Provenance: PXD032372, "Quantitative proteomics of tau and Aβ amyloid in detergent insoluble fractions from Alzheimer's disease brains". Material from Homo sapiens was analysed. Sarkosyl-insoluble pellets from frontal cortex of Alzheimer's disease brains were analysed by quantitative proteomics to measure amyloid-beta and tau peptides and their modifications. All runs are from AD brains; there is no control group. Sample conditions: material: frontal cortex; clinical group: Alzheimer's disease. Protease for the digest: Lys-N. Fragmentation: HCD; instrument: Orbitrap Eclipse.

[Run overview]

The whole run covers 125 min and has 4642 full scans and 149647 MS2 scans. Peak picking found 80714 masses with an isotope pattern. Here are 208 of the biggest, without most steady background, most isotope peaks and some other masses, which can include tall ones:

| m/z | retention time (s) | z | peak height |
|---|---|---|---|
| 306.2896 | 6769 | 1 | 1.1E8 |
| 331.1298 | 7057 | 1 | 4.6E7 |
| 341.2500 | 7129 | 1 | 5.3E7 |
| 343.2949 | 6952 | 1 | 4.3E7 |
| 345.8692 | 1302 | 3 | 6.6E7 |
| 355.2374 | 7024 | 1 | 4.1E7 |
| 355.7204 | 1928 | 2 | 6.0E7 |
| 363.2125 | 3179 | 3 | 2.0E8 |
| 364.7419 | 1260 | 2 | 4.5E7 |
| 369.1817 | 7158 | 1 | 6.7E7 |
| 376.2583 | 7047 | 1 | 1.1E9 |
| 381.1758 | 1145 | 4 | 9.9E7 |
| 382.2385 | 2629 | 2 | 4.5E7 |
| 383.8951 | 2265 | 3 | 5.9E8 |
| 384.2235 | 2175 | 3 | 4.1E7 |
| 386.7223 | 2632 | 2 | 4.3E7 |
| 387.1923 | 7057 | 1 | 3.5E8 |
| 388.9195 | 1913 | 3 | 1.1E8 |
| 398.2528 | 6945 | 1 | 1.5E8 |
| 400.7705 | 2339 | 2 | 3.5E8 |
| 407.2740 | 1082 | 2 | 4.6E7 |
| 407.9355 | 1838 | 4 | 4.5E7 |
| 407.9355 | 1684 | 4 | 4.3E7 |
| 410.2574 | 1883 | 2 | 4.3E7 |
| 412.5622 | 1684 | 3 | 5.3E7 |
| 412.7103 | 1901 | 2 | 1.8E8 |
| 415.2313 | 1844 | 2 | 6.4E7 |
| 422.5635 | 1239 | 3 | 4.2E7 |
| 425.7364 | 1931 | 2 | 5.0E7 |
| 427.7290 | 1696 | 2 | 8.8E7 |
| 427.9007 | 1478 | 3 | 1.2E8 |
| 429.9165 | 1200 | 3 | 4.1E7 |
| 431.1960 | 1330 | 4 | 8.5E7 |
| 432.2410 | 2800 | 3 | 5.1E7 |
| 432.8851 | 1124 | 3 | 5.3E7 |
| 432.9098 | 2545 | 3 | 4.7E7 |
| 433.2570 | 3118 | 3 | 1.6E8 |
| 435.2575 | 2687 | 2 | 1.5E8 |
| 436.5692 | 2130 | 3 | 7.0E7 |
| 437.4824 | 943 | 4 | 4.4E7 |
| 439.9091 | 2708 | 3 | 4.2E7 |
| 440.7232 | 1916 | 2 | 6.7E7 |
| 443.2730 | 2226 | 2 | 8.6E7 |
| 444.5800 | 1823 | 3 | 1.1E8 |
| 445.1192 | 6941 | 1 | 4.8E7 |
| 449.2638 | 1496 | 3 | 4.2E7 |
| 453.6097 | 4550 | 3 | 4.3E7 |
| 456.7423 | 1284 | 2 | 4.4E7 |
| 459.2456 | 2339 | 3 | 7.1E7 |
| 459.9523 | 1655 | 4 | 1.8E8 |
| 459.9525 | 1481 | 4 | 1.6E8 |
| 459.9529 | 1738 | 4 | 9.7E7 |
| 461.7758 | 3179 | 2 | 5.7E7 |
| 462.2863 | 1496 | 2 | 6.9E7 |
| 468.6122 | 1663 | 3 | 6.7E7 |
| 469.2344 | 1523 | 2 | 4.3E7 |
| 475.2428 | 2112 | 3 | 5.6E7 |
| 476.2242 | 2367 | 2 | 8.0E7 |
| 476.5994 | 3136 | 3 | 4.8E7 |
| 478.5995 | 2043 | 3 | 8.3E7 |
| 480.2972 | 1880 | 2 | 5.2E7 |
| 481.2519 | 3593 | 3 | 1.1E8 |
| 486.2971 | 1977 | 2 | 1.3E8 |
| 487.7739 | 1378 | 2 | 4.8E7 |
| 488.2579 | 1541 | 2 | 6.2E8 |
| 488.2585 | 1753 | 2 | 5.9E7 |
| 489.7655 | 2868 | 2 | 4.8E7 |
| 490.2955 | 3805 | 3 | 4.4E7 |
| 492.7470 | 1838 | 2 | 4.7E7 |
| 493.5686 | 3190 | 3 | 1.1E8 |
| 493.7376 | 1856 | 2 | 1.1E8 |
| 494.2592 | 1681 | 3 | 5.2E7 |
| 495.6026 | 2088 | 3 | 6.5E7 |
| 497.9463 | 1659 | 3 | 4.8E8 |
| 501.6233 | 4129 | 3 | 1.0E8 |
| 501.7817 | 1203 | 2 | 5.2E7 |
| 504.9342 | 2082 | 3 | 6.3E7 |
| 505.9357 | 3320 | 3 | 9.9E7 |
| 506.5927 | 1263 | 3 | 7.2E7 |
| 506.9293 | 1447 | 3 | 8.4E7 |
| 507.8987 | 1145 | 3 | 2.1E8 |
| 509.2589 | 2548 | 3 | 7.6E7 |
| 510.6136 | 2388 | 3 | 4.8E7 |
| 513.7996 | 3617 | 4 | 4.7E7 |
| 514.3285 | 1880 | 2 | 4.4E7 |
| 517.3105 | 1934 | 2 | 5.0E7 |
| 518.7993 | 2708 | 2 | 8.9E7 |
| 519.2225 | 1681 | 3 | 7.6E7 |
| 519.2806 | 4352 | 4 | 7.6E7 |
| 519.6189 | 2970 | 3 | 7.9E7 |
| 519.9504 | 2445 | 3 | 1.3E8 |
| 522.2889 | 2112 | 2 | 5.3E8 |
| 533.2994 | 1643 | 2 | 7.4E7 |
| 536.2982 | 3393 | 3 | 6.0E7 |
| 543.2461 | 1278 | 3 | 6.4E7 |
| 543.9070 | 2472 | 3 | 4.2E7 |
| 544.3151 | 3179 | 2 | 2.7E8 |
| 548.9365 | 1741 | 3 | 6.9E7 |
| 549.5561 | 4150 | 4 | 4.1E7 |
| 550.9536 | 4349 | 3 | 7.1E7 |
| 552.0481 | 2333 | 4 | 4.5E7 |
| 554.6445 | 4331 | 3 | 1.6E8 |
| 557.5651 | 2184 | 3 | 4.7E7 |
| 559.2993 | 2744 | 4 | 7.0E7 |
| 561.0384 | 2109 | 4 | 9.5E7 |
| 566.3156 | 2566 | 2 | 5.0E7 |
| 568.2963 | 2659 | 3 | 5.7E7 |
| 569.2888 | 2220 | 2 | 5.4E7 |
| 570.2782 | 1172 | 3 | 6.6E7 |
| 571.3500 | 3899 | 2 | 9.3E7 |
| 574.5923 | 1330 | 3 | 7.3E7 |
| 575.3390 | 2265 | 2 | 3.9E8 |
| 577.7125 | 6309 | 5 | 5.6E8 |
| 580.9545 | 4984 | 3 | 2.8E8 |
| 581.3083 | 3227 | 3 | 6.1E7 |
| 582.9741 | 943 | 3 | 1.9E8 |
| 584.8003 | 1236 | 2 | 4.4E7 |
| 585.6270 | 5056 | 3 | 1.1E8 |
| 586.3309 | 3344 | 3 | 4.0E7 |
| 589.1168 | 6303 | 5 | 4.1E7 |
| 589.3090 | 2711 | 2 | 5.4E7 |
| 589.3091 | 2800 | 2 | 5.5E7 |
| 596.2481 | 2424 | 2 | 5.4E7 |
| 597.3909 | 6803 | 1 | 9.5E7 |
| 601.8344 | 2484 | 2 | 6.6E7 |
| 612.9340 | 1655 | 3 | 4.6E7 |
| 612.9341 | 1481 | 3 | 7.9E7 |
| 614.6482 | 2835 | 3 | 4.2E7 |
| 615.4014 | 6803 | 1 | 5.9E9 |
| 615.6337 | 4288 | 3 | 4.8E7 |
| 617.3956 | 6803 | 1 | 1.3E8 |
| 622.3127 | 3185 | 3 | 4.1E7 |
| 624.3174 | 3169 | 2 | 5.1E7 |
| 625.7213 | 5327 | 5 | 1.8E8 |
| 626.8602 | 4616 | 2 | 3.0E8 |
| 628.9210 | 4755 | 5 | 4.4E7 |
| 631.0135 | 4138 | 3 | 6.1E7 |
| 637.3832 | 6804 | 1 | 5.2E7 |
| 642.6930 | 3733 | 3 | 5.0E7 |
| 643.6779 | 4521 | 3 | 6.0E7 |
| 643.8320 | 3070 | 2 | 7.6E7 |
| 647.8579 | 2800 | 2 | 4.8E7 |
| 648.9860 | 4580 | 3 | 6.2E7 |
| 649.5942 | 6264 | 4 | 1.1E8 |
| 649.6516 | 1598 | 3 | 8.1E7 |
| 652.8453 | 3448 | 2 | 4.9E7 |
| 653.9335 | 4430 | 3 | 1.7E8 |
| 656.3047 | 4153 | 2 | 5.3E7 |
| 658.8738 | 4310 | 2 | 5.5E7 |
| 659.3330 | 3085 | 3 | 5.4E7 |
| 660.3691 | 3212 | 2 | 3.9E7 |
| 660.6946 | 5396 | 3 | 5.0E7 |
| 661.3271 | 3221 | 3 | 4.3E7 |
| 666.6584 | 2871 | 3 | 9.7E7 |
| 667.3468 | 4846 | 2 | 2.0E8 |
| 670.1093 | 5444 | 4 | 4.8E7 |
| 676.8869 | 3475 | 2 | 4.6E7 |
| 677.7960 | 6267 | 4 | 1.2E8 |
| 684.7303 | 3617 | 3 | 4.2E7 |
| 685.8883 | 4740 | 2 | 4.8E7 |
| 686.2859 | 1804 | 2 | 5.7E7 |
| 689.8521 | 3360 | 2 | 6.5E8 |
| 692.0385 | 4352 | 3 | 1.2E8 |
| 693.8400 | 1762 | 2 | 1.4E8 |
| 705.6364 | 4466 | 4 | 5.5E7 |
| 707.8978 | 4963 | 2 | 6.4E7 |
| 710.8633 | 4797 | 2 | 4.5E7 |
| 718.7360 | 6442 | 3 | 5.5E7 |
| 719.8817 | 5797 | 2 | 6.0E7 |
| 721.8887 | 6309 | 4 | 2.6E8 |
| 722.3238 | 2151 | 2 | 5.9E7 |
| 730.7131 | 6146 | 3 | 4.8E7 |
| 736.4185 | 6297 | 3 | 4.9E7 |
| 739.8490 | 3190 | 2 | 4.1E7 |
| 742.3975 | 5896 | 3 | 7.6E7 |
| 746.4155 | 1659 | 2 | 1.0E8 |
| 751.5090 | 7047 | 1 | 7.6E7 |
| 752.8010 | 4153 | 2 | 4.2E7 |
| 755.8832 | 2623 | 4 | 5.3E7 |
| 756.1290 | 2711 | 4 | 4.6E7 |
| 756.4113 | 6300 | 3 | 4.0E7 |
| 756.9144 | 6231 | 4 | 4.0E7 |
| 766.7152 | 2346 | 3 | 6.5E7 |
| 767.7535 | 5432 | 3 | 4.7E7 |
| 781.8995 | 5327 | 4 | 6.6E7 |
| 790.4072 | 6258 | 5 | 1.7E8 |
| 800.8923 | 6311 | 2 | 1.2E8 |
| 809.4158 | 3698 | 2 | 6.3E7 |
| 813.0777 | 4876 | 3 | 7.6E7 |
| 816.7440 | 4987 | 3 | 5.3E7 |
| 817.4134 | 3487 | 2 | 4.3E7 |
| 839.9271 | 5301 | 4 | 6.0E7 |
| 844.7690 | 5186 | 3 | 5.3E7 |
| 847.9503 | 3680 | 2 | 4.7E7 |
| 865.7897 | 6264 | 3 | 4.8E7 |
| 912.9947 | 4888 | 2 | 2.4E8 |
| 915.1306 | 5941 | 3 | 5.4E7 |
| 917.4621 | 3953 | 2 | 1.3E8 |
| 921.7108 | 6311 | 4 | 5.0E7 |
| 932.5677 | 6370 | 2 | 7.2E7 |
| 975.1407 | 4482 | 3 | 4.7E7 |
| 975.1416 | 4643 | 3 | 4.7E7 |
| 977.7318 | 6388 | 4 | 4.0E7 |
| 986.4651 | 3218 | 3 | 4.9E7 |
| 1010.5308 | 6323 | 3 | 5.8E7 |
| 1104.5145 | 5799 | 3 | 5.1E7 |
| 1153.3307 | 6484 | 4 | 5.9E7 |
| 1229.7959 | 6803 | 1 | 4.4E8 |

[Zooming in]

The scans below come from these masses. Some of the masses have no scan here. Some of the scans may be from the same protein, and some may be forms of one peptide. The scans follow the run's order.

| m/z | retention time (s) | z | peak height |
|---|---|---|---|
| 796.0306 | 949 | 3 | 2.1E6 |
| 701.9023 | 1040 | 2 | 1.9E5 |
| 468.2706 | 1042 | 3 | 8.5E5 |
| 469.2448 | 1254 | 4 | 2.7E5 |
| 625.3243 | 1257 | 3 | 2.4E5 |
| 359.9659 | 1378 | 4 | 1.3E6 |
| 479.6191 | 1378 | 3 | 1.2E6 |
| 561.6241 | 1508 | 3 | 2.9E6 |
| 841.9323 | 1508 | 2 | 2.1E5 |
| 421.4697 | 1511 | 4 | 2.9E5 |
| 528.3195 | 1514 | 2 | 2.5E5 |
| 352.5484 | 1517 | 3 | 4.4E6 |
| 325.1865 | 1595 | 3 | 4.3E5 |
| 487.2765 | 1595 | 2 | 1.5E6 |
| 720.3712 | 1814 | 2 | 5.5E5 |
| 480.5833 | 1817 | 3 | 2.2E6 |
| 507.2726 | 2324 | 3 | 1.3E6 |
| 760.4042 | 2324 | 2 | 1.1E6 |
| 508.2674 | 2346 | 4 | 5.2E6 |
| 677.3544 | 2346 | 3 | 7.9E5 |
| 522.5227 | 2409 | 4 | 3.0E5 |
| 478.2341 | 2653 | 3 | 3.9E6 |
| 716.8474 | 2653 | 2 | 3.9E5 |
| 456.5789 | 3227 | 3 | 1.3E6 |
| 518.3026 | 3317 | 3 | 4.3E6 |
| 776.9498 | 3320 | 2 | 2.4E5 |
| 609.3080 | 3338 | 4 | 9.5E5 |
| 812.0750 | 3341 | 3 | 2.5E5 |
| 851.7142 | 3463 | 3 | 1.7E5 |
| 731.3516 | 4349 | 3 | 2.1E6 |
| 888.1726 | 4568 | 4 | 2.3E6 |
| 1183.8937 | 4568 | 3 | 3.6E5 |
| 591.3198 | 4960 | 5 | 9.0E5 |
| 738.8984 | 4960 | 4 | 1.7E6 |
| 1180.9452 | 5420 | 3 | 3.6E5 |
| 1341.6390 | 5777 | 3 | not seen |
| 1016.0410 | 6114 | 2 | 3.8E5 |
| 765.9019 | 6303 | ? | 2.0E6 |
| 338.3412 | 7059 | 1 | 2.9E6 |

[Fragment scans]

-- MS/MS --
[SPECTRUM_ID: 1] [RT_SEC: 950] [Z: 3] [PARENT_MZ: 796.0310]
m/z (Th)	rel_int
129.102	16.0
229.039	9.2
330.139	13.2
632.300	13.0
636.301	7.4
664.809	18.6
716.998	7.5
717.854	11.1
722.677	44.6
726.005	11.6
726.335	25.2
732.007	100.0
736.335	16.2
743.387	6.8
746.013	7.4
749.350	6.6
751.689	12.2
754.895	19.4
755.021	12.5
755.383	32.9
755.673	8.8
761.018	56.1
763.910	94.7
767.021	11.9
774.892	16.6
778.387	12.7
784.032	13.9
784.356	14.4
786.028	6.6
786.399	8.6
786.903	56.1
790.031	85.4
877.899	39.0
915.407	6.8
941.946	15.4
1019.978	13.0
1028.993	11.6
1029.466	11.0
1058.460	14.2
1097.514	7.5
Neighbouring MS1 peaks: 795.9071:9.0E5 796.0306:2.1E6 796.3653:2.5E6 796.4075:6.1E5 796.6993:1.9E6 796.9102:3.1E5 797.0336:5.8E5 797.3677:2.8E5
Assignment: KAEGEREEEGRAEAPDKSSHSS - 90%
Source protein: Microtubule-associated protein 1A (MAP1A, P78559)
Annotation: 790.031 precursor-H2O³⁺, 877.899 b16²⁺, 664.809 y13²⁺, 736.335 b13²⁺, 941.946 b17²⁺, 1058.460 b9, 330.139 y3, 632.300 y6, 1019.978 b19-H2O²⁺, 1028.993 b19²⁺, 1029.466 y19²⁺, 1097.514 b20²⁺, 636.301 b11²⁺, 915.407 y9

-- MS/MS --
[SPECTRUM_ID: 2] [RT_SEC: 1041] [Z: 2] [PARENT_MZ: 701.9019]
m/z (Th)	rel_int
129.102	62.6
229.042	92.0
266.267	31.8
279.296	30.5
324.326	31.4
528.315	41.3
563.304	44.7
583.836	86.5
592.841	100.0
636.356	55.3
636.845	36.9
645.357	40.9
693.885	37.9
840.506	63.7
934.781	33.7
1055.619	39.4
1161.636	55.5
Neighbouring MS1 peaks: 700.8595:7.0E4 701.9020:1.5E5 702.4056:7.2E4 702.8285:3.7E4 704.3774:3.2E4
Assignment: KIKQRADSKESL - 90%
Source protein: Microtubule-associated protein 1A (MAP1A, P78559)
Annotation: 592.841 b10²⁺, 583.836 b10-H2O²⁺, 840.506 b7, 1161.636 y10, 636.356 b11²⁺, 563.304 y5, 528.315 b9²⁺, 1055.619 b9

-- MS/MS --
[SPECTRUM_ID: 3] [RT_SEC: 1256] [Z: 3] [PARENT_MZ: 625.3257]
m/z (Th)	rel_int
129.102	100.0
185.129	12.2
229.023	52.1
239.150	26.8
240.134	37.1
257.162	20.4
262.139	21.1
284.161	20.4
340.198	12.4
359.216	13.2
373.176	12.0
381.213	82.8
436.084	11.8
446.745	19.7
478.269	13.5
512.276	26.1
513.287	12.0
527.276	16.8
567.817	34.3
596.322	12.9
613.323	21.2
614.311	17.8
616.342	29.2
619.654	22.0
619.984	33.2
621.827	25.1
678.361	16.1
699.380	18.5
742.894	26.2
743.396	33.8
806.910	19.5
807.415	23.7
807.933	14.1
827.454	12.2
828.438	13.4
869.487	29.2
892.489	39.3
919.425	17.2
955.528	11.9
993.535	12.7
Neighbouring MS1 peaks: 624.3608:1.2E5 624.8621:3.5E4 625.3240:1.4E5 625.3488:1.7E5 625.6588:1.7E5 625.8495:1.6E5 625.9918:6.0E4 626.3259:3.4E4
Assignment: KGRDLEQKDTALEQKD - 90%
Source protein: Microtubule-associated protein 1A (MAP1A, P78559)
Annotation: 743.396 b13²⁺ iso1, 619.984 precursor-NH3³⁺ iso1, 742.894 b13²⁺, 621.827 b11²⁺, 807.415 b14²⁺ iso1, 619.654 precursor-NH3³⁺, 613.323 b11-NH3²⁺, 262.139 y2, 806.910 b14²⁺, 699.380 b6, 614.311 y5-H2O, 919.425 y8, 527.276 b9-NH3²⁺, 678.361 b12²⁺, 478.269 b8²⁺, 373.176 y3-NH3, 955.528 b8
Likely co-fragmented peptide: KQTPQASKPPAP (2+, m/z 625.35): 257.162 b2, 284.161 y3, 381.213 y4, 869.487 b8, 892.489 y9, 993.535 y10

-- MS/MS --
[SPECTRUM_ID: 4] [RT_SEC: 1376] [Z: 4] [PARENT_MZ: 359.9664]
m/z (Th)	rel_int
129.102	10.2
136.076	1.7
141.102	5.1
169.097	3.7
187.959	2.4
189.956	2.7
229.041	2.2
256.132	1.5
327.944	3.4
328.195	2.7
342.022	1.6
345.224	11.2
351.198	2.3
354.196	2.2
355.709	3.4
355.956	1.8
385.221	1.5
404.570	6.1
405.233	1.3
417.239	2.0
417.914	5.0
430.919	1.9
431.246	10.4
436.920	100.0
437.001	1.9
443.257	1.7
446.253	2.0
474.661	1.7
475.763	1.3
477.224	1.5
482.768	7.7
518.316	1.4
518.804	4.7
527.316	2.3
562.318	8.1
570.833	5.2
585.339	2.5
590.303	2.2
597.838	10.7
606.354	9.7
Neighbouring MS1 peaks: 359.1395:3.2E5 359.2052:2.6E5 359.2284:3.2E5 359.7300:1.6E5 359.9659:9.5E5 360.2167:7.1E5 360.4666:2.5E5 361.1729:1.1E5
Assignment: KPASPARRLDLRG - 90%
Source protein: Microtubule-associated protein 1A (MAP1A, P78559)
Annotation: 436.920 y12³⁺, 345.224 y3, 597.838 y11-NH3²⁺, 606.354 y11²⁺, 562.318 y10-NH3²⁺, 404.570 y11³⁺, 570.833 y10²⁺, 141.102 PA-CO internal, 518.804 y9-NH3²⁺, 169.097 PA internal, 327.944 y12⁴⁺, 355.709 precursor-NH3⁴⁺, 328.195 y3-NH3, 527.316 y9²⁺, 385.221 RLD internal, 518.316 y9-H2O²⁺

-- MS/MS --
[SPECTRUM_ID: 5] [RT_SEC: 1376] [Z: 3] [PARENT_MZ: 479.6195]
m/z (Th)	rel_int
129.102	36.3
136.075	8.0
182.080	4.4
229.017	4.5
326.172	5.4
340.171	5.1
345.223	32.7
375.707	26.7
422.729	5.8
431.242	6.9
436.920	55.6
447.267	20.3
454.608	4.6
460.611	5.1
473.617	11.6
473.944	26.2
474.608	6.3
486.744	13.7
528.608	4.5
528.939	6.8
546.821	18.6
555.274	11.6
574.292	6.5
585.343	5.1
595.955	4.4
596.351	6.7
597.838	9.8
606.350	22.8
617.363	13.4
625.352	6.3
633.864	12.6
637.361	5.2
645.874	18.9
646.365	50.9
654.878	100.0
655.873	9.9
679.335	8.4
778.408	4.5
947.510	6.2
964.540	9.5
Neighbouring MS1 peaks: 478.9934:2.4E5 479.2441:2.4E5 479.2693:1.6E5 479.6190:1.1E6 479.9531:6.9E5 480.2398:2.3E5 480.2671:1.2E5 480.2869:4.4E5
The same neutral mass as scan 4, at another charge and at about the same time. The peaks in common include that scan's y3, y11²⁺ and y12³⁺.
Assignment: KPASPARRLDLRG - 90%
Source protein: Microtubule-associated protein 1A (MAP1A, P78559)
Annotation: 654.878 y12²⁺, 436.920 y12³⁺, 646.365 y12-NH3²⁺, 345.223 y3, 473.944 precursor-NH3³⁺, 606.350 y11²⁺, 645.874 y12-H2O²⁺, 546.821 b10²⁺, 473.617 precursor-H2O³⁺, 597.838 y11-NH3²⁺

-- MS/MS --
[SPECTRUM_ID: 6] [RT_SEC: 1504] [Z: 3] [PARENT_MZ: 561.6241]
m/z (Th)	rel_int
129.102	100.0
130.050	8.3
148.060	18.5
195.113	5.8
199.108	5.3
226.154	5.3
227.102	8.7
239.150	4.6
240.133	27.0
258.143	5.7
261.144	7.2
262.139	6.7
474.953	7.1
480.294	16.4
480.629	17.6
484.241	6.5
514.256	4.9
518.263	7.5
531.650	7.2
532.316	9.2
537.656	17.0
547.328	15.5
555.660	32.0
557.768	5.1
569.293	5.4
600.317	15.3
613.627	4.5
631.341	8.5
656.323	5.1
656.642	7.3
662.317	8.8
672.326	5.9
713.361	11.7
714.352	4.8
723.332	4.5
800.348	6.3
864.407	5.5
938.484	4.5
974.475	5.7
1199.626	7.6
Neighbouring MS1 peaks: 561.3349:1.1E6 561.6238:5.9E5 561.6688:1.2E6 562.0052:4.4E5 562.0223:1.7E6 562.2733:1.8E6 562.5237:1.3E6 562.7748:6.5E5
Assignment: KEPEPKDEVLQQKD - 90%
Source protein: Microtubule-associated protein 1A (MAP1A, P78559)
Annotation: 240.133 b2-H2O, 600.317 y10²⁺, 713.361 y12²⁺, 631.341 y5, 1199.626 y10, 518.263 y4, 262.139 y2, 484.241 b4, 974.475 y8, 258.143 b2, 569.293 PKDEV internal, 656.323 y11-NH3²⁺

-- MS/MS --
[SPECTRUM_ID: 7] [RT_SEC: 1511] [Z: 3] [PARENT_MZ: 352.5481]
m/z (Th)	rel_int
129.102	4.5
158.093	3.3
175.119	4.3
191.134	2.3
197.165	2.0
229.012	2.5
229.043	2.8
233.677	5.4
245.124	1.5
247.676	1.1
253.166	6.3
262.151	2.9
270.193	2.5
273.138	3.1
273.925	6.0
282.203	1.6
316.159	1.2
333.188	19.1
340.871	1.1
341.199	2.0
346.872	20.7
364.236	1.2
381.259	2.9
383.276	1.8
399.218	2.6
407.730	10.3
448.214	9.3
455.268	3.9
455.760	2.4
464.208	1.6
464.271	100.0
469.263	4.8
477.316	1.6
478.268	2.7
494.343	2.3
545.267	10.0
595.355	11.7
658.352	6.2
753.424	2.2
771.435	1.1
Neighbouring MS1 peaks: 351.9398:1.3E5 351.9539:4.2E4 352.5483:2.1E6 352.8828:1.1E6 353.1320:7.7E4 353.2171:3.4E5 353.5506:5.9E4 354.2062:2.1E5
Assignment: KLRLPDASR - 99%
Source protein: Microtubule-associated protein 1A (MAP1A, P78559)
Annotation: 464.271 y8²⁺, 346.872 precursor-NH3³⁺, 333.188 y3, 407.730 y7²⁺, 545.267 y5, 448.214 y4, 658.352 y6, 175.119 y1, 455.268 y8-H2O²⁺, 158.093 y1-NH3, 273.138 y5²⁺, 381.259 b3-NH3, 262.151 y2, 399.218 y7-NH3²⁺, 270.193 LR internal, 455.760 y8-NH3²⁺, 494.343 b4-NH3, 191.134 b3-NH3²⁺, 383.276 LRL internal, 245.124 y2-NH3, 316.159 y3-NH3, 247.676 b4-NH3²⁺

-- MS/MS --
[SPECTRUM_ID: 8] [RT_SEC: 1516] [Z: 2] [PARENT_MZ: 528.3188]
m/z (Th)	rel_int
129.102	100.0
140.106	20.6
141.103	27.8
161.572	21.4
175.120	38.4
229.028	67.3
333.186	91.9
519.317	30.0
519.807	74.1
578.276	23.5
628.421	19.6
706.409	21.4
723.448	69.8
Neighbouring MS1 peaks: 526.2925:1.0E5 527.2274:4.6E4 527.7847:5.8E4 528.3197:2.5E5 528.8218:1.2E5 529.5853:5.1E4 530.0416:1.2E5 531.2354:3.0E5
Assignment: KLRLPDASR - 90%
Source protein: Microtubule-associated protein 1A (MAP1A, P78559)
Annotation: 333.186 y3, 519.807 precursor-NH3²⁺, 723.448 b6, 175.120 y1, 519.317 precursor-H2O²⁺

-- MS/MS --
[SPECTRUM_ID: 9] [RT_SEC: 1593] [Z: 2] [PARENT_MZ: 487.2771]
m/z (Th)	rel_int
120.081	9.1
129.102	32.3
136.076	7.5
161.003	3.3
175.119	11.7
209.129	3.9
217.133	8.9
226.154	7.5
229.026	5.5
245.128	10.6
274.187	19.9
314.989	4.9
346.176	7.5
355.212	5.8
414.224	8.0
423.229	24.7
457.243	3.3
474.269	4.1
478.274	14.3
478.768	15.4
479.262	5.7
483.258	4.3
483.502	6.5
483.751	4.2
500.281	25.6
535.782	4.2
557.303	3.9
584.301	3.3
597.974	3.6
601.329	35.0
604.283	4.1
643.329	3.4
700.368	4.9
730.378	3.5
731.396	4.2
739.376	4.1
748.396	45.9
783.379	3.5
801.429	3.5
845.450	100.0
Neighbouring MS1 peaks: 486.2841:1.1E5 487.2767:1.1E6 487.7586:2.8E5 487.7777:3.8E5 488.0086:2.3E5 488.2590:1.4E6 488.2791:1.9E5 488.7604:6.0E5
Assignment: KPFTPEVR - 99%
Source protein: Microtubule-associated protein 1A (MAP1A, P78559)
Annotation: 845.450 y7, 748.396 y6, 601.329 y5, 500.281 y4, 423.229 y7²⁺, 274.187 y2, 478.768 precursor-NH3²⁺, 478.274 precursor-H2O²⁺, 175.119 y1, 245.128 PF internal, 120.081 imm F, 217.133 PF-CO internal, 414.224 y7-H2O²⁺, 226.154 b2, 346.176 PFT internal, 355.212 b3-H2O, 700.368 b6, 483.258 y4-NH3, 474.269 b4, 209.129 b2-NH3, 457.243 b4-NH3, 584.301 y5-NH3

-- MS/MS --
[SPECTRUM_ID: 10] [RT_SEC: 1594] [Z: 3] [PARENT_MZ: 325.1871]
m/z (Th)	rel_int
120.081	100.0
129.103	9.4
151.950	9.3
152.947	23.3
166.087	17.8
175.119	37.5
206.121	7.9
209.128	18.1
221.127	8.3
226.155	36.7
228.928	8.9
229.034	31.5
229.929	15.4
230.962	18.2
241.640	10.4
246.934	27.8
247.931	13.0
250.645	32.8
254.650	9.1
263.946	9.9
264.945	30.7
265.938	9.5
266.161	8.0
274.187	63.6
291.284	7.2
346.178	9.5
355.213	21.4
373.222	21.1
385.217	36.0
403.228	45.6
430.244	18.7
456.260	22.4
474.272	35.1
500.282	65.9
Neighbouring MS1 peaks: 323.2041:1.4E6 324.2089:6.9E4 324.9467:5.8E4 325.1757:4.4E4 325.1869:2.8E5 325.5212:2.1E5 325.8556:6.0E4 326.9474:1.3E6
Same neutral mass as scan 9, at another charge and at about the same time. The peaks in common include that scan's b2, b4, y1, y2 and y4.
Assignment: KPFTPEVR - 99%
Source protein: Microtubule-associated protein 1A (MAP1A, P78559)
Annotation: 120.081 imm F, 500.282 y4, 274.187 y2, 403.228 y3, 175.119 y1, 226.155 b2, 385.217 y3-H2O, 474.272 b4, 250.645 y4²⁺, 456.260 b4-H2O, 355.213 b3-H2O, 373.222 b3, 209.128 b2-NH3, 241.640 y4-H2O²⁺, 346.178 PFT internal

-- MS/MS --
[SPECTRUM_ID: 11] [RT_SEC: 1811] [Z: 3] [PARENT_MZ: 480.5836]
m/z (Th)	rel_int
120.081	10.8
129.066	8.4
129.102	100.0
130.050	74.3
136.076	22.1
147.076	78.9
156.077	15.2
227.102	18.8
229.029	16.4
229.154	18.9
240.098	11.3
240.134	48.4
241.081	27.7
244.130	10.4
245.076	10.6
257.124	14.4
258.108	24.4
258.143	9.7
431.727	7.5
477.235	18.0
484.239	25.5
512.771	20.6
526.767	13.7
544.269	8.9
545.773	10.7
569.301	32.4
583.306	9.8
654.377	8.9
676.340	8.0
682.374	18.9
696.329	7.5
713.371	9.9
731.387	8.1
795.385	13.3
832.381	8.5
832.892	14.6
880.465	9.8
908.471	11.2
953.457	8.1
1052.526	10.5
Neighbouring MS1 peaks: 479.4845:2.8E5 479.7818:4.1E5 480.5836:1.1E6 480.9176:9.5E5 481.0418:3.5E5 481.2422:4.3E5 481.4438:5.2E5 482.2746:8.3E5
Assignment: KEPEPKDEVLQQ - 99%
Source protein: Microtubule-associated protein 1A (MAP1A, P78559)
Annotation: 147.076 y1, 130.050 y1-NH3, 240.134 b2-H2O, 484.239 b4, 258.108 y2-NH3, 682.374 PKDEVL internal, 477.235 b8²⁺, 257.124 y2-H2O, 526.767 b9²⁺, 1052.526 b9, 583.306 b10²⁺, 258.143 b2, 129.066 y1-H2O, 953.457 b8

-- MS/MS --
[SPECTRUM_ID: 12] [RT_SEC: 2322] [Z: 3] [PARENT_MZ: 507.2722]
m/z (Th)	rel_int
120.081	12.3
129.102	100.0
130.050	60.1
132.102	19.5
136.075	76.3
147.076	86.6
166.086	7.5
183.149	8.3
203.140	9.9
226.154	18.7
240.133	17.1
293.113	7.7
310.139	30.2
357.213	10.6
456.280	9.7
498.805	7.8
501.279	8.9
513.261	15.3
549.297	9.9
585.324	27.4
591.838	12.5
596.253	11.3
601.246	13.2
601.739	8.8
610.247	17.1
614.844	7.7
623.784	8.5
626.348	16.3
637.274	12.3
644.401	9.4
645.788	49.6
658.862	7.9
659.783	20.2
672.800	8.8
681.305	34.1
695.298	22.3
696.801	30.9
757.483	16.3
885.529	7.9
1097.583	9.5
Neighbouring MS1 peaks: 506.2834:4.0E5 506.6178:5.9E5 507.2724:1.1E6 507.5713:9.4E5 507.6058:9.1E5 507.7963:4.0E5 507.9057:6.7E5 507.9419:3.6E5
Assignment: KEVVEPKDTAIYQ - 99%
Source protein: Microtubule-associated protein 1A (MAP1A, P78559)
Annotation: 147.076 y1, 136.075 imm Y, 130.050 y1-NH3, 310.139 y2, 585.324 b5, 240.133 b2-H2O, 626.348 PKDTAI internal, 357.213 b3, 549.297 b10²⁺, 456.280 b4, 1097.583 b10, 293.113 y2-NH3

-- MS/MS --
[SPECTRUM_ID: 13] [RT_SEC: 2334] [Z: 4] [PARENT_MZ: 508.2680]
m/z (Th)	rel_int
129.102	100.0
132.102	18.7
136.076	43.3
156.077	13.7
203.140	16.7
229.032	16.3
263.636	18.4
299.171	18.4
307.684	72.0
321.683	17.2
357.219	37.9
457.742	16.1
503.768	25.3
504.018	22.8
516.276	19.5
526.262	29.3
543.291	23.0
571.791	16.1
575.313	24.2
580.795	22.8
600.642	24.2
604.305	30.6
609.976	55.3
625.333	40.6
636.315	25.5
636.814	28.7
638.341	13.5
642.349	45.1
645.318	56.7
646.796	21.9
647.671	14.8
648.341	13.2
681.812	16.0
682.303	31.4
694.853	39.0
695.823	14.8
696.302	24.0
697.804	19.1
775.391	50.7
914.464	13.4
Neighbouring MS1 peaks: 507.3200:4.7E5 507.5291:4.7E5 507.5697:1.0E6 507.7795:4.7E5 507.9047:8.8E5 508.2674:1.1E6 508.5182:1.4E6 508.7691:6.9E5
Assignment: KREEVVEEGAKEARSELA - 99%
Source protein: Microtubule-associated protein 1A (MAP1A, P78559)
Annotation: 645.318 y12²⁺, 609.976 b16³⁺, 775.391 y7, 642.349 b5, 625.333 b5-NH3, 694.853 y13²⁺, 526.262 b4-NH3, 636.814 y12-H2O²⁺ iso1, 636.315 y12-H2O²⁺, 503.768 precursor-H2O⁴⁺, 575.313 y5, 543.291 b4, 504.018 precursor-H2O⁴⁺ iso1, 580.795 y11²⁺, 516.276 y10²⁺, 263.636 b4-NH3²⁺, 321.683 b5²⁺, 203.140 y2, 571.791 y11-H2O²⁺, 647.671 b17³⁺, 914.464 b16²⁺

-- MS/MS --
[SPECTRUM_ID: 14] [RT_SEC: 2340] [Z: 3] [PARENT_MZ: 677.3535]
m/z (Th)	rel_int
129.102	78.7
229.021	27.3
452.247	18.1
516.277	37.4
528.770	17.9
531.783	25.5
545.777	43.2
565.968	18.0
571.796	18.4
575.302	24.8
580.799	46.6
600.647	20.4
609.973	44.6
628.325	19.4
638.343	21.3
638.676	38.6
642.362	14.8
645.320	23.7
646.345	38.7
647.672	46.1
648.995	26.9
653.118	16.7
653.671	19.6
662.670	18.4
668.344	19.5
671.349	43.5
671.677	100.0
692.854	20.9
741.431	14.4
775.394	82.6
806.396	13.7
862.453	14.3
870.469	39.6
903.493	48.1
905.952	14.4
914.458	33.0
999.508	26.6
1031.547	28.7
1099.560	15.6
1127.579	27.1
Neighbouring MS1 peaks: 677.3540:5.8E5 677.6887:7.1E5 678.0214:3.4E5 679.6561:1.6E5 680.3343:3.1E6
The same neutral mass as scan 13, in a different charge state and at about the same time. Recurring here: scan 13's b5, b16²⁺, y7, y10²⁺, y11²⁺ and y12²⁺.
Assignment: KREEVVEEGAKEARSELA - 99%
Source protein: Microtubule-associated protein 1A (MAP1A, P78559)
Annotation: 671.677 precursor-NH3³⁺, 775.394 y7, 903.493 y8, 580.799 y11²⁺, 671.349 precursor-H2O³⁺, 870.469 b7, 646.345 y6, 516.277 y10²⁺, 914.458 b16²⁺, 1031.547 y10, 1127.579 b10, 999.508 b8, 645.320 y12²⁺, 692.854 b12²⁺, 628.325 b11²⁺, 571.796 y11-H2O²⁺, 452.247 y8²⁺, 528.770 b9²⁺, 642.362 b5, 741.431 b6, 905.952 b16-NH3²⁺

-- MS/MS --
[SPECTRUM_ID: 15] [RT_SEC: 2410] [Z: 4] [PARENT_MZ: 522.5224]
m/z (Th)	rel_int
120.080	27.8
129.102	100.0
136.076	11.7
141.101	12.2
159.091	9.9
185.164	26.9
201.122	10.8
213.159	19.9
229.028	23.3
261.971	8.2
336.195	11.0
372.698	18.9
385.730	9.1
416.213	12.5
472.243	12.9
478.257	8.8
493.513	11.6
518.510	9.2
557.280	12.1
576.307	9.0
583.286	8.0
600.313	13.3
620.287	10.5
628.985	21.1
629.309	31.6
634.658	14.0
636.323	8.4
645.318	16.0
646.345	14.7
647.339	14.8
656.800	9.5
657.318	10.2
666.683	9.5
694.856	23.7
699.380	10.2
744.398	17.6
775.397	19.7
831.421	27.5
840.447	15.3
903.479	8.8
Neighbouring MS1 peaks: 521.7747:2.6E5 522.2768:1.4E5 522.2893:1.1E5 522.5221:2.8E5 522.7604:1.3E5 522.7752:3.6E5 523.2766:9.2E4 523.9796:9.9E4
Assignment: [Carbamidomethyl]-KREEVVEEGAKEARSELA - 35%; alternatively KRE[Carbamidomethyl]EVVEEGAKEARSELA - 15%; alternatively KREE[Carbamidomethyl]VVEEGAKEARSELA - 15%; alternatively K[Carbamidomethyl]REEVVEEGAKEARSELA - 5%; alternatively another sequence or form - 30%
The fragments leave the site open.
Source protein: Microtubule-associated protein 1A (MAP1A, P78559), if the peptide is right
Annotation (top candidate): 694.856 y13²⁺, 628.985 b16³⁺, 775.397 y7, 744.398 y14²⁺, 645.318 y12²⁺, 646.345 y6, 634.658 y17³⁺, 600.313 b4, 557.280 b9²⁺, 699.380 b5, 666.683 b17³⁺, 903.479 y8, 636.323 y12-H2O²⁺, 583.286 b4-NH3

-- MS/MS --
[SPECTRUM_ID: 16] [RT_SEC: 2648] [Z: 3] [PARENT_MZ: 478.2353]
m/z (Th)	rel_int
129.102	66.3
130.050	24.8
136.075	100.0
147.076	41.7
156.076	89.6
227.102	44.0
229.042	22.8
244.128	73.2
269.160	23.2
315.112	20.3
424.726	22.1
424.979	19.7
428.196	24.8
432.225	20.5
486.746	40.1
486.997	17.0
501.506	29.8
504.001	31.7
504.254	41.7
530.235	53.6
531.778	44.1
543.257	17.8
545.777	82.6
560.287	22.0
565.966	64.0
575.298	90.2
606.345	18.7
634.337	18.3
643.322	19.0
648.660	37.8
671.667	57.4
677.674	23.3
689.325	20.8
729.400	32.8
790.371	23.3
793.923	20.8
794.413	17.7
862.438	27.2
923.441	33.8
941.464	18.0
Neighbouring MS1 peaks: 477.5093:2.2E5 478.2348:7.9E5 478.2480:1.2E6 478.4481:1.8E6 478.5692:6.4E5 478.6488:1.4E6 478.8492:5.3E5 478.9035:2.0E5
Assignment: KSPC[Carbamidomethyl]GLTEQYLH - 99%
Source protein: Microtubule-associated protein 1A (MAP1A, P78559)
Annotation: 136.075 imm Y, 156.076 y1, 530.235 b5, 428.196 PC[Carbamidomethyl]GL internal, 790.371 y6, 269.160 y2, 560.287 y4, 689.325 y5, 432.225 y3, 315.112 PC[Carbamidomethyl]G internal, 643.322 b6, 543.257 y4-NH3

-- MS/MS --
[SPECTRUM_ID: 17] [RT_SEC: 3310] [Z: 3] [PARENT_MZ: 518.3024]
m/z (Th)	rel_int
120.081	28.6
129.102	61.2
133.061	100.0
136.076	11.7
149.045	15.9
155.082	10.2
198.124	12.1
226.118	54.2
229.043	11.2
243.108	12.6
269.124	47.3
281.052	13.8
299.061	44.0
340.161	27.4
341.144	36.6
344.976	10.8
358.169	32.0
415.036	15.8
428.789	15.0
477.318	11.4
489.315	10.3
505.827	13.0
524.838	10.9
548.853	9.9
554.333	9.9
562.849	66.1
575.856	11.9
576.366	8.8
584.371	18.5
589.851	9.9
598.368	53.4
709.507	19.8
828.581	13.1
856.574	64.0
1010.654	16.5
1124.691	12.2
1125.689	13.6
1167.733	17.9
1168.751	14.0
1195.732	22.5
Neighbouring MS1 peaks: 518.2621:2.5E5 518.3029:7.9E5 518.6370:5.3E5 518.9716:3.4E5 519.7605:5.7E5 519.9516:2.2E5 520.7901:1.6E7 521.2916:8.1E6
Assignment: KIVRVLFPGNAPQN - 99%
Source protein: Microtubule-associated protein 1A (MAP1A, P78559)
Annotation: 133.061 y1, 562.849 b10²⁺, 856.574 b7, 226.118 PQ internal, 598.368 b11²⁺, 269.124 PGN internal, 341.144 y3-NH3, 358.169 y3, 120.081 imm F, 340.161 y3-H2O, 1195.732 b11, 709.507 b6, 1167.733 a11, 1010.654 b9, 428.789 b7²⁺, 1125.689 b10 iso1, 828.581 a7, 505.827 b9²⁺, 243.108 y2-H2O, 1124.691 b10, 198.124 PQ-CO internal, 477.318 b8²⁺, 155.082 PG internal, 554.333 b10-NH3²⁺, 589.851 b11-NH3²⁺

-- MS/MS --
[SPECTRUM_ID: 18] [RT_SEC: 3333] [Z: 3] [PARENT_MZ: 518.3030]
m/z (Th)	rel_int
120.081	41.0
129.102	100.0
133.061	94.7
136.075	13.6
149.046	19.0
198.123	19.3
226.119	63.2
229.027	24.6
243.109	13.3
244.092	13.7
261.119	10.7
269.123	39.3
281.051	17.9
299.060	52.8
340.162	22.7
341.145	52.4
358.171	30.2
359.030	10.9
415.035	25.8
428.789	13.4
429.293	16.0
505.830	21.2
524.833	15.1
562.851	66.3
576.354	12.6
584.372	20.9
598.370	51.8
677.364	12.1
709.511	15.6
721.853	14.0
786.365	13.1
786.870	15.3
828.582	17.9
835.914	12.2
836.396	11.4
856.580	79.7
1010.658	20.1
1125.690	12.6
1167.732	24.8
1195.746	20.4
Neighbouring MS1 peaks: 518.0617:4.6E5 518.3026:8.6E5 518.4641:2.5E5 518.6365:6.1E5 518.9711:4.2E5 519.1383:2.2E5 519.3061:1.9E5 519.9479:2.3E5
Same precursor as scan 17 and at about the same time. Recurring here: that scan's b7²⁺, b9, b9²⁺, b10²⁺, b11, b11²⁺, y1 and y3.
Assignment: KIVRVLFPGNAPQN - 99%
Source protein: Microtubule-associated protein 1A (MAP1A, P78559)
Annotation: 133.061 y1, 856.580 b7, 562.851 b10²⁺, 226.119 PQ internal, 341.145 y3-NH3, 598.370 b11²⁺, 120.081 imm F, 269.123 PGN internal, 358.171 y3, 1167.732 a11, 340.162 y3-H2O, 505.830 b9²⁺, 1195.746 b11, 1010.658 b9, 198.123 PQ-CO internal, 828.582 a7, 709.511 b6, 244.092 y2-NH3, 428.789 b7²⁺, 243.109 y2-H2O, 261.119 y2

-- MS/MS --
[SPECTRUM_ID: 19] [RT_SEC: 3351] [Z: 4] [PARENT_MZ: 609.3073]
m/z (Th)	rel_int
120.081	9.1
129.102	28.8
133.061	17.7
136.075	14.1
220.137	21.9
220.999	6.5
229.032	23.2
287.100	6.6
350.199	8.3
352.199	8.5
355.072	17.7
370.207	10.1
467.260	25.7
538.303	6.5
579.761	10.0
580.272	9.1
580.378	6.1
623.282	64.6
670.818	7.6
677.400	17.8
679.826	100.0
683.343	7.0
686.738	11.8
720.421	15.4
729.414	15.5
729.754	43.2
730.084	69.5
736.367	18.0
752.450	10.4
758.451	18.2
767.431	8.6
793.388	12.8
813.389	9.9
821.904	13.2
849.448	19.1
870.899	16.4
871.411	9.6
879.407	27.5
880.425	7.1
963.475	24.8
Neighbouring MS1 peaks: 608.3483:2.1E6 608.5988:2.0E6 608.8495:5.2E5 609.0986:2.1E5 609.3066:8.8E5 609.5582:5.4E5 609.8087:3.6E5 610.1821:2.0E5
Assignment: KGPSPPLN[Deamidated]GNILSC[Carbamidomethyl]SPDRRSPSP - 98%
Source protein: Microtubule-associated protein 1A (MAP1A, P78559)
Annotation: 679.826 y12²⁺, 623.282 y11²⁺, 879.407 y16²⁺, 467.260 b5, 963.475 b10, 849.448 b9, 736.367 y13²⁺, 677.400 b7, 870.899 y16-NH3²⁺, 821.904 y15²⁺, 793.388 y14²⁺, 370.207 b4, 579.761 y10²⁺, 813.389 y15-NH3²⁺, 352.199 b4-H2O, 350.199 y6²⁺, 670.818 y12-H2O²⁺, 683.343 b19³⁺

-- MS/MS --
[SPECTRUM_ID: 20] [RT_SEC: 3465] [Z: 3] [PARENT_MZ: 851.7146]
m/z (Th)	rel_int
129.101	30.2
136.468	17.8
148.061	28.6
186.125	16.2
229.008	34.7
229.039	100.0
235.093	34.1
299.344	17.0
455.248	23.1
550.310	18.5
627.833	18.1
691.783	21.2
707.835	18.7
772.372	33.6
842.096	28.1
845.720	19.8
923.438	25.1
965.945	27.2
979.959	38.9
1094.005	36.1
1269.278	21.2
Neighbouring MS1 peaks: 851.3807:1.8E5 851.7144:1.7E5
Assignment: KGLSGERAVEEEEEETANVEMSE isolated at M+1 - 90%
Source protein: Microtubule-associated protein 1A (MAP1A, P78559)
Annotation: 979.959 b18²⁺, 1094.005 b20²⁺, 235.093 y2, 772.372 b14²⁺, 148.061 y1, 845.720 precursor-NH3³⁺, 707.835 b13²⁺, 186.125 b2

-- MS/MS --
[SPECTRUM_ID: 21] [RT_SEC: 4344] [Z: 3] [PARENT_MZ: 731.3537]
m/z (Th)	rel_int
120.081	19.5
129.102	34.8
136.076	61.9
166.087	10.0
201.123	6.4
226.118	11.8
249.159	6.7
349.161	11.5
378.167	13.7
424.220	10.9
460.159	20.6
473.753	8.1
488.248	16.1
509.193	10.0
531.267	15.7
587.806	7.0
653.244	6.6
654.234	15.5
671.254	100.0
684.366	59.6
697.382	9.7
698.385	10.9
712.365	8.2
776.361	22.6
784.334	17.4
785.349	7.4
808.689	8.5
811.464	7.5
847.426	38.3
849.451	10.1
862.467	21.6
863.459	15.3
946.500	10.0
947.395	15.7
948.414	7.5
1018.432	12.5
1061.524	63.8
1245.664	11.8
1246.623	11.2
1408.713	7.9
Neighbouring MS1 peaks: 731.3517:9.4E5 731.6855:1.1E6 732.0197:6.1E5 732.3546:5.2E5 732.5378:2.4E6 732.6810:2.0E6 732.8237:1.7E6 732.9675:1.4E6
Assignment: KGSSGAPVYVDLAYIPNHC[Carbamidomethyl]SG - 99%
Source protein: Microtubule-associated protein 1A (MAP1A, P78559)
Annotation: 671.254 y6, 1061.524 b11, 136.076 imm Y, 684.366 b8, 847.426 b9, 460.159 y4, 784.334 y7, 488.248 b6, 531.267 b11²⁺, 947.395 y8, 654.234 y6-NH3, 378.167 YVD internal, 1018.432 y9, 1245.664 b13, 226.118 GAP internal, 349.161 PNH internal, 424.220 b9²⁺, 509.193 PNHC[Carbamidomethyl] internal, 946.500 b10, 473.753 b10²⁺, 1408.713 b14, 587.806 b12²⁺, 653.244 y6-H2O

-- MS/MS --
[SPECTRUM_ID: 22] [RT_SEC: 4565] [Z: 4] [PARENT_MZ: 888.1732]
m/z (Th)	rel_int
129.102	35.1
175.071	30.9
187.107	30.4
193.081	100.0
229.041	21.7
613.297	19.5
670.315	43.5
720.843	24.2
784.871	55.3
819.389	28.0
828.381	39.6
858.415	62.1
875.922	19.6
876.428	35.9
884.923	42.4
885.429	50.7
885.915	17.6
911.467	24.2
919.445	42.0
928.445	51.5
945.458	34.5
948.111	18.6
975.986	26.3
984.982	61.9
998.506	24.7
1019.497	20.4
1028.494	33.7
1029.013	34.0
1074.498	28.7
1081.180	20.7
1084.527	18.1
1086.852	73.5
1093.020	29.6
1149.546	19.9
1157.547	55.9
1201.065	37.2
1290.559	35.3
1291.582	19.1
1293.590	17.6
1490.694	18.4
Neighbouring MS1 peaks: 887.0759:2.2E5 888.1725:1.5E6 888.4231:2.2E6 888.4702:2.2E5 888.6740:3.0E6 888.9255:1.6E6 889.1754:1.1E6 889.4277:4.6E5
Assignment: KDRWPEVSPEDTQSLSLSEESPSKETSLDVSS - 99%
Source protein: Microtubule-associated protein 1A (MAP1A, P78559)
Annotation: 193.081 y2, 1086.852 b29³⁺, 984.982 b17²⁺, 1157.547 b20²⁺, 784.871 b13²⁺, 928.445 b16²⁺, 885.429 b15²⁺ iso1, 670.315 b11²⁺, 884.923 b15²⁺, 919.445 b16-H2O²⁺, 828.381 b14²⁺, 1201.065 b21²⁺, 876.428 b15-NH3²⁺, 1028.494 b18²⁺, 175.071 y2-H2O, 187.107 VS internal, 1093.020 b19²⁺, 819.389 y8-H2O, 975.986 b17-H2O²⁺, 998.506 b8, 720.843 b12²⁺, 911.467 b7, 1019.497 b18-H2O²⁺, 1149.546 y11, 875.922 b15-H2O²⁺, 948.111 b25³⁺, 1084.527 b19-NH3²⁺

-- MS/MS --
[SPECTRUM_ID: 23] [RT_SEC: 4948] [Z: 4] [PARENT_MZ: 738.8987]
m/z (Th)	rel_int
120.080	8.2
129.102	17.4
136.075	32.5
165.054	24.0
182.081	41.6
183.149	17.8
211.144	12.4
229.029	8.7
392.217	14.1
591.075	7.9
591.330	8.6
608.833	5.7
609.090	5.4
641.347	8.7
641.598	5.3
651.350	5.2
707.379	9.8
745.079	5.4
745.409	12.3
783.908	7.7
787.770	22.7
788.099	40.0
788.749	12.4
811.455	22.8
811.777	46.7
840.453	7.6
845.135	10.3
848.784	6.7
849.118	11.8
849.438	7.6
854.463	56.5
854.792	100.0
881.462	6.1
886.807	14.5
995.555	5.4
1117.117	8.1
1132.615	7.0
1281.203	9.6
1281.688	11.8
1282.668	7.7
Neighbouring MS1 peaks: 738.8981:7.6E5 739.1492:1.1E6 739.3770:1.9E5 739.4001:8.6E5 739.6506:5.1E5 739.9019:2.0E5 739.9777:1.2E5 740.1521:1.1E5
Assignment: KRSIEEAC[Carbamidomethyl]LTLQHLNRLGIQAEPLY - 90%
Source protein: Microtubule-associated protein 1A (MAP1A, P78559)
Annotation: 854.792 b22³⁺ iso1, 854.463 b22³⁺, 182.081 y1, 788.099 b20³⁺ iso1, 136.075 imm Y, 811.455 b21³⁺, 787.770 b20³⁺, 886.807 b23³⁺, 392.217 y3, 745.409 b19³⁺ iso1, 707.379 b18³⁺, 1281.203 b22²⁺, 1117.117 b19²⁺, 1282.668 y22-NH3²⁺, 783.908 b13²⁺, 840.453 b14²⁺, 745.079 b19³⁺, 651.350 b11²⁺

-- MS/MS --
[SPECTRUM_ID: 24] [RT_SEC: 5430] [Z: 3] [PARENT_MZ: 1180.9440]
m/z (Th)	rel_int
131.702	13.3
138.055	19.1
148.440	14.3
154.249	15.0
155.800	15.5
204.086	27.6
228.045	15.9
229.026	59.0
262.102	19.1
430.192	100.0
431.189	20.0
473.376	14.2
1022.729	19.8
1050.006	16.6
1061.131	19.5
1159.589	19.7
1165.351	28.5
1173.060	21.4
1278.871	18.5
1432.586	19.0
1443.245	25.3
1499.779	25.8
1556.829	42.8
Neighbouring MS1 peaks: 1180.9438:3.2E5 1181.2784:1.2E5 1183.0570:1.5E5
Assignment: KVPPPRSPQAQEAPVNIDEGLTGC[Carbamidomethyl]TIQLLPAQD isolated at M+1 - 25%; alternatively KVPPPRSPQAQEAPVN[Deamidated]IDEGLTGC[Carbamidomethyl]TIQLLPAQD - 15%; alternatively another sequence or form - 60%
Source protein: Microtubule-associated protein 1A (MAP1A, P78559), if the peptide is right
Annotation (top candidate): 430.192 y4, 262.102 y2

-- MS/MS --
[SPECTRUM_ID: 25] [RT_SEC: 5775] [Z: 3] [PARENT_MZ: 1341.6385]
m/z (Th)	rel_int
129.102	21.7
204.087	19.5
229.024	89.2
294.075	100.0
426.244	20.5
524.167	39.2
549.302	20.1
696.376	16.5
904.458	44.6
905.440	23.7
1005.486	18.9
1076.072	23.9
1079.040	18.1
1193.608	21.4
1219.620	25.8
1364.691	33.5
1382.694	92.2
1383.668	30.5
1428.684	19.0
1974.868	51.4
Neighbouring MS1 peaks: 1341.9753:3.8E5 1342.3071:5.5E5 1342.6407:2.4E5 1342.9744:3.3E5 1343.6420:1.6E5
Assignment: KVYGTPETELTYPTNIVAAPLAEEEHVSSATSITEC[Carbamidomethyl]D - 60%; alternatively another sequence or form - 40%
Source protein: Microtubule-associated protein 1A (MAP1A, P78559), if the peptide is right
Annotation: 294.075 y2, 1382.694 b12, 1974.868 y18, 904.458 b16²⁺, 524.167 y4, 1219.620 b11, 549.302 b5, 1005.486 b9

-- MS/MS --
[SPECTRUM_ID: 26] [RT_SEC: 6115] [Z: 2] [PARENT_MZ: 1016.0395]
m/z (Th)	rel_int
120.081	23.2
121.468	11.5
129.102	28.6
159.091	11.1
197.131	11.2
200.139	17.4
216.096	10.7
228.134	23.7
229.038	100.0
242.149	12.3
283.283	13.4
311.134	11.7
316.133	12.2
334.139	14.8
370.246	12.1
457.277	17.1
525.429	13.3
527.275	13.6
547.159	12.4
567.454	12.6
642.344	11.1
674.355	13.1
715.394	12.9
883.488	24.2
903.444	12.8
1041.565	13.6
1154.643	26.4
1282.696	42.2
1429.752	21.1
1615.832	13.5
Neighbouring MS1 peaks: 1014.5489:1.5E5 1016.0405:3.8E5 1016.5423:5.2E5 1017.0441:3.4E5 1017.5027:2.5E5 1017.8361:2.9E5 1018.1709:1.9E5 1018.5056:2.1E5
Assignment: KQLSPESLGTLQFGELNLG - 90%
Source protein: Microtubule-associated protein 1A (MAP1A, P78559)
Annotation: 1282.696 b12, 1154.643 b11, 883.488 b8, 120.081 imm F, 1429.752 b13, 457.277 b4, 334.139 FGE internal, 1041.565 b10, 527.275 y5-H2O, 1615.832 b15, 715.394 b13²⁺, 370.246 b3

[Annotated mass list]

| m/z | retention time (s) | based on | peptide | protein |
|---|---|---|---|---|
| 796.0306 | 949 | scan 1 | KAEGEREEEGRAEAPDKSSHSS | MAP1A |
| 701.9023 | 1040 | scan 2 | KIKQRADSKESL | MAP1A |
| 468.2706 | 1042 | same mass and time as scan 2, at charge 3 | KIKQRADSKESL | MAP1A |
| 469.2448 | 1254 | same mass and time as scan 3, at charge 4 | KGRDLEQKDTALEQKD | MAP1A |
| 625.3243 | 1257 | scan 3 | KGRDLEQKDTALEQKD | MAP1A |
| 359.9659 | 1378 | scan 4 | KPASPARRLDLRG | MAP1A |
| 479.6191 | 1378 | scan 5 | KPASPARRLDLRG | MAP1A |
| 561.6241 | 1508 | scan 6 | KEPEPKDEVLQQKD | MAP1A |
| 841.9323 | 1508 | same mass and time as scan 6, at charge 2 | KEPEPKDEVLQQKD | MAP1A |
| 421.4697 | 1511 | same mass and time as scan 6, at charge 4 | KEPEPKDEVLQQKD | MAP1A |
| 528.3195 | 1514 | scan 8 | KLRLPDASR | MAP1A |
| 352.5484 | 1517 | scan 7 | KLRLPDASR | MAP1A |
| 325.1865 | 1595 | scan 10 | KPFTPEVR | MAP1A |
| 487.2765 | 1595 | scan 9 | KPFTPEVR | MAP1A |
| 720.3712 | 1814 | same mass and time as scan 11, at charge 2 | KEPEPKDEVLQQ | MAP1A |
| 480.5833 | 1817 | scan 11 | KEPEPKDEVLQQ | MAP1A |
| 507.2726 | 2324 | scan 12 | KEVVEPKDTAIYQ | MAP1A |
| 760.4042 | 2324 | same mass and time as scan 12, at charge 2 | KEVVEPKDTAIYQ | MAP1A |
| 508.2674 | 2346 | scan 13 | KREEVVEEGAKEARSELA | MAP1A |
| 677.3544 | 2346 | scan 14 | KREEVVEEGAKEARSELA | MAP1A |
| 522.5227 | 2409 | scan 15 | [Carbamidomethyl]-KREEVVEEGAKEARSELA (only a guess) | MAP1A, if the peptide is right |
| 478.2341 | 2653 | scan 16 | KSPC[Carbamidomethyl]GLTEQYLH | MAP1A |
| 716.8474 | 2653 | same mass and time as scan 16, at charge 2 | KSPC[Carbamidomethyl]GLTEQYLH | MAP1A |
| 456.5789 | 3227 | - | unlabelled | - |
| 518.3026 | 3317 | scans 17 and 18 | KIVRVLFPGNAPQN | MAP1A |
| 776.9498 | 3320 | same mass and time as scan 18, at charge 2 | KIVRVLFPGNAPQN | MAP1A |
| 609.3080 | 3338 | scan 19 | KGPSPPLN[Deamidated]GNILSC[Carbamidomethyl]SPDRRSPSP | MAP1A |
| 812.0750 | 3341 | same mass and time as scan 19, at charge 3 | KGPSPPLN[Deamidated]GNILSC[Carbamidomethyl]SPDRRSPSP | MAP1A |
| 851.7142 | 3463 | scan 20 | KGLSGERAVEEEEEETANVEMSE isolated at M+1 | MAP1A |
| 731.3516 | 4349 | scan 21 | KGSSGAPVYVDLAYIPNHC[Carbamidomethyl]SG | MAP1A |
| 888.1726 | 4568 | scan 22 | KDRWPEVSPEDTQSLSLSEESPSKETSLDVSS | MAP1A |
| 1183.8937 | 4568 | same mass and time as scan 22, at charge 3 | KDRWPEVSPEDTQSLSLSEESPSKETSLDVSS | MAP1A |
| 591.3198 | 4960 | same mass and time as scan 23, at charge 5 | KRSIEEAC[Carbamidomethyl]LTLQHLNRLGIQAEPLY | MAP1A |
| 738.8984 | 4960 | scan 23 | KRSIEEAC[Carbamidomethyl]LTLQHLNRLGIQAEPLY | MAP1A |
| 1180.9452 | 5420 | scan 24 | KVPPPRSPQAQEAPVNIDEGLTGC[Carbamidomethyl]TIQLLPAQD isolated at M+1 (only a guess) | MAP1A, if the peptide is right |
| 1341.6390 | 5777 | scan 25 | KVYGTPETELTYPTNIVAAPLAEEEHVSSATSITEC[Carbamidomethyl]D (uncertain) | MAP1A, if the peptide is right |
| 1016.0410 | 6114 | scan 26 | KQLSPESLGTLQFGELNLG | MAP1A |
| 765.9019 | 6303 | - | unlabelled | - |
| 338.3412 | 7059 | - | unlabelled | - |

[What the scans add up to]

- Scans 1, 2, 3, 4, 5, 6, 7, 8, 9, 10, 11, 12, 13, 14, 16, 17, 18, 19, 20, 21, 22, 23 and 26: 18 peptides of Microtubule-associated protein 1A (MAP1A, P78559). These scans cover residues 142-150, 153-177, 261-274, 312-323, 336-353, 465-472, 930-952, 1171-1233, 1358-1371, 1377-1389, 1411-1426, 1911-1932, 2071-2093, 2614-2626 and 2684-2704 of its 2803 residues. Scans 15, 24 and 25 may belong here too.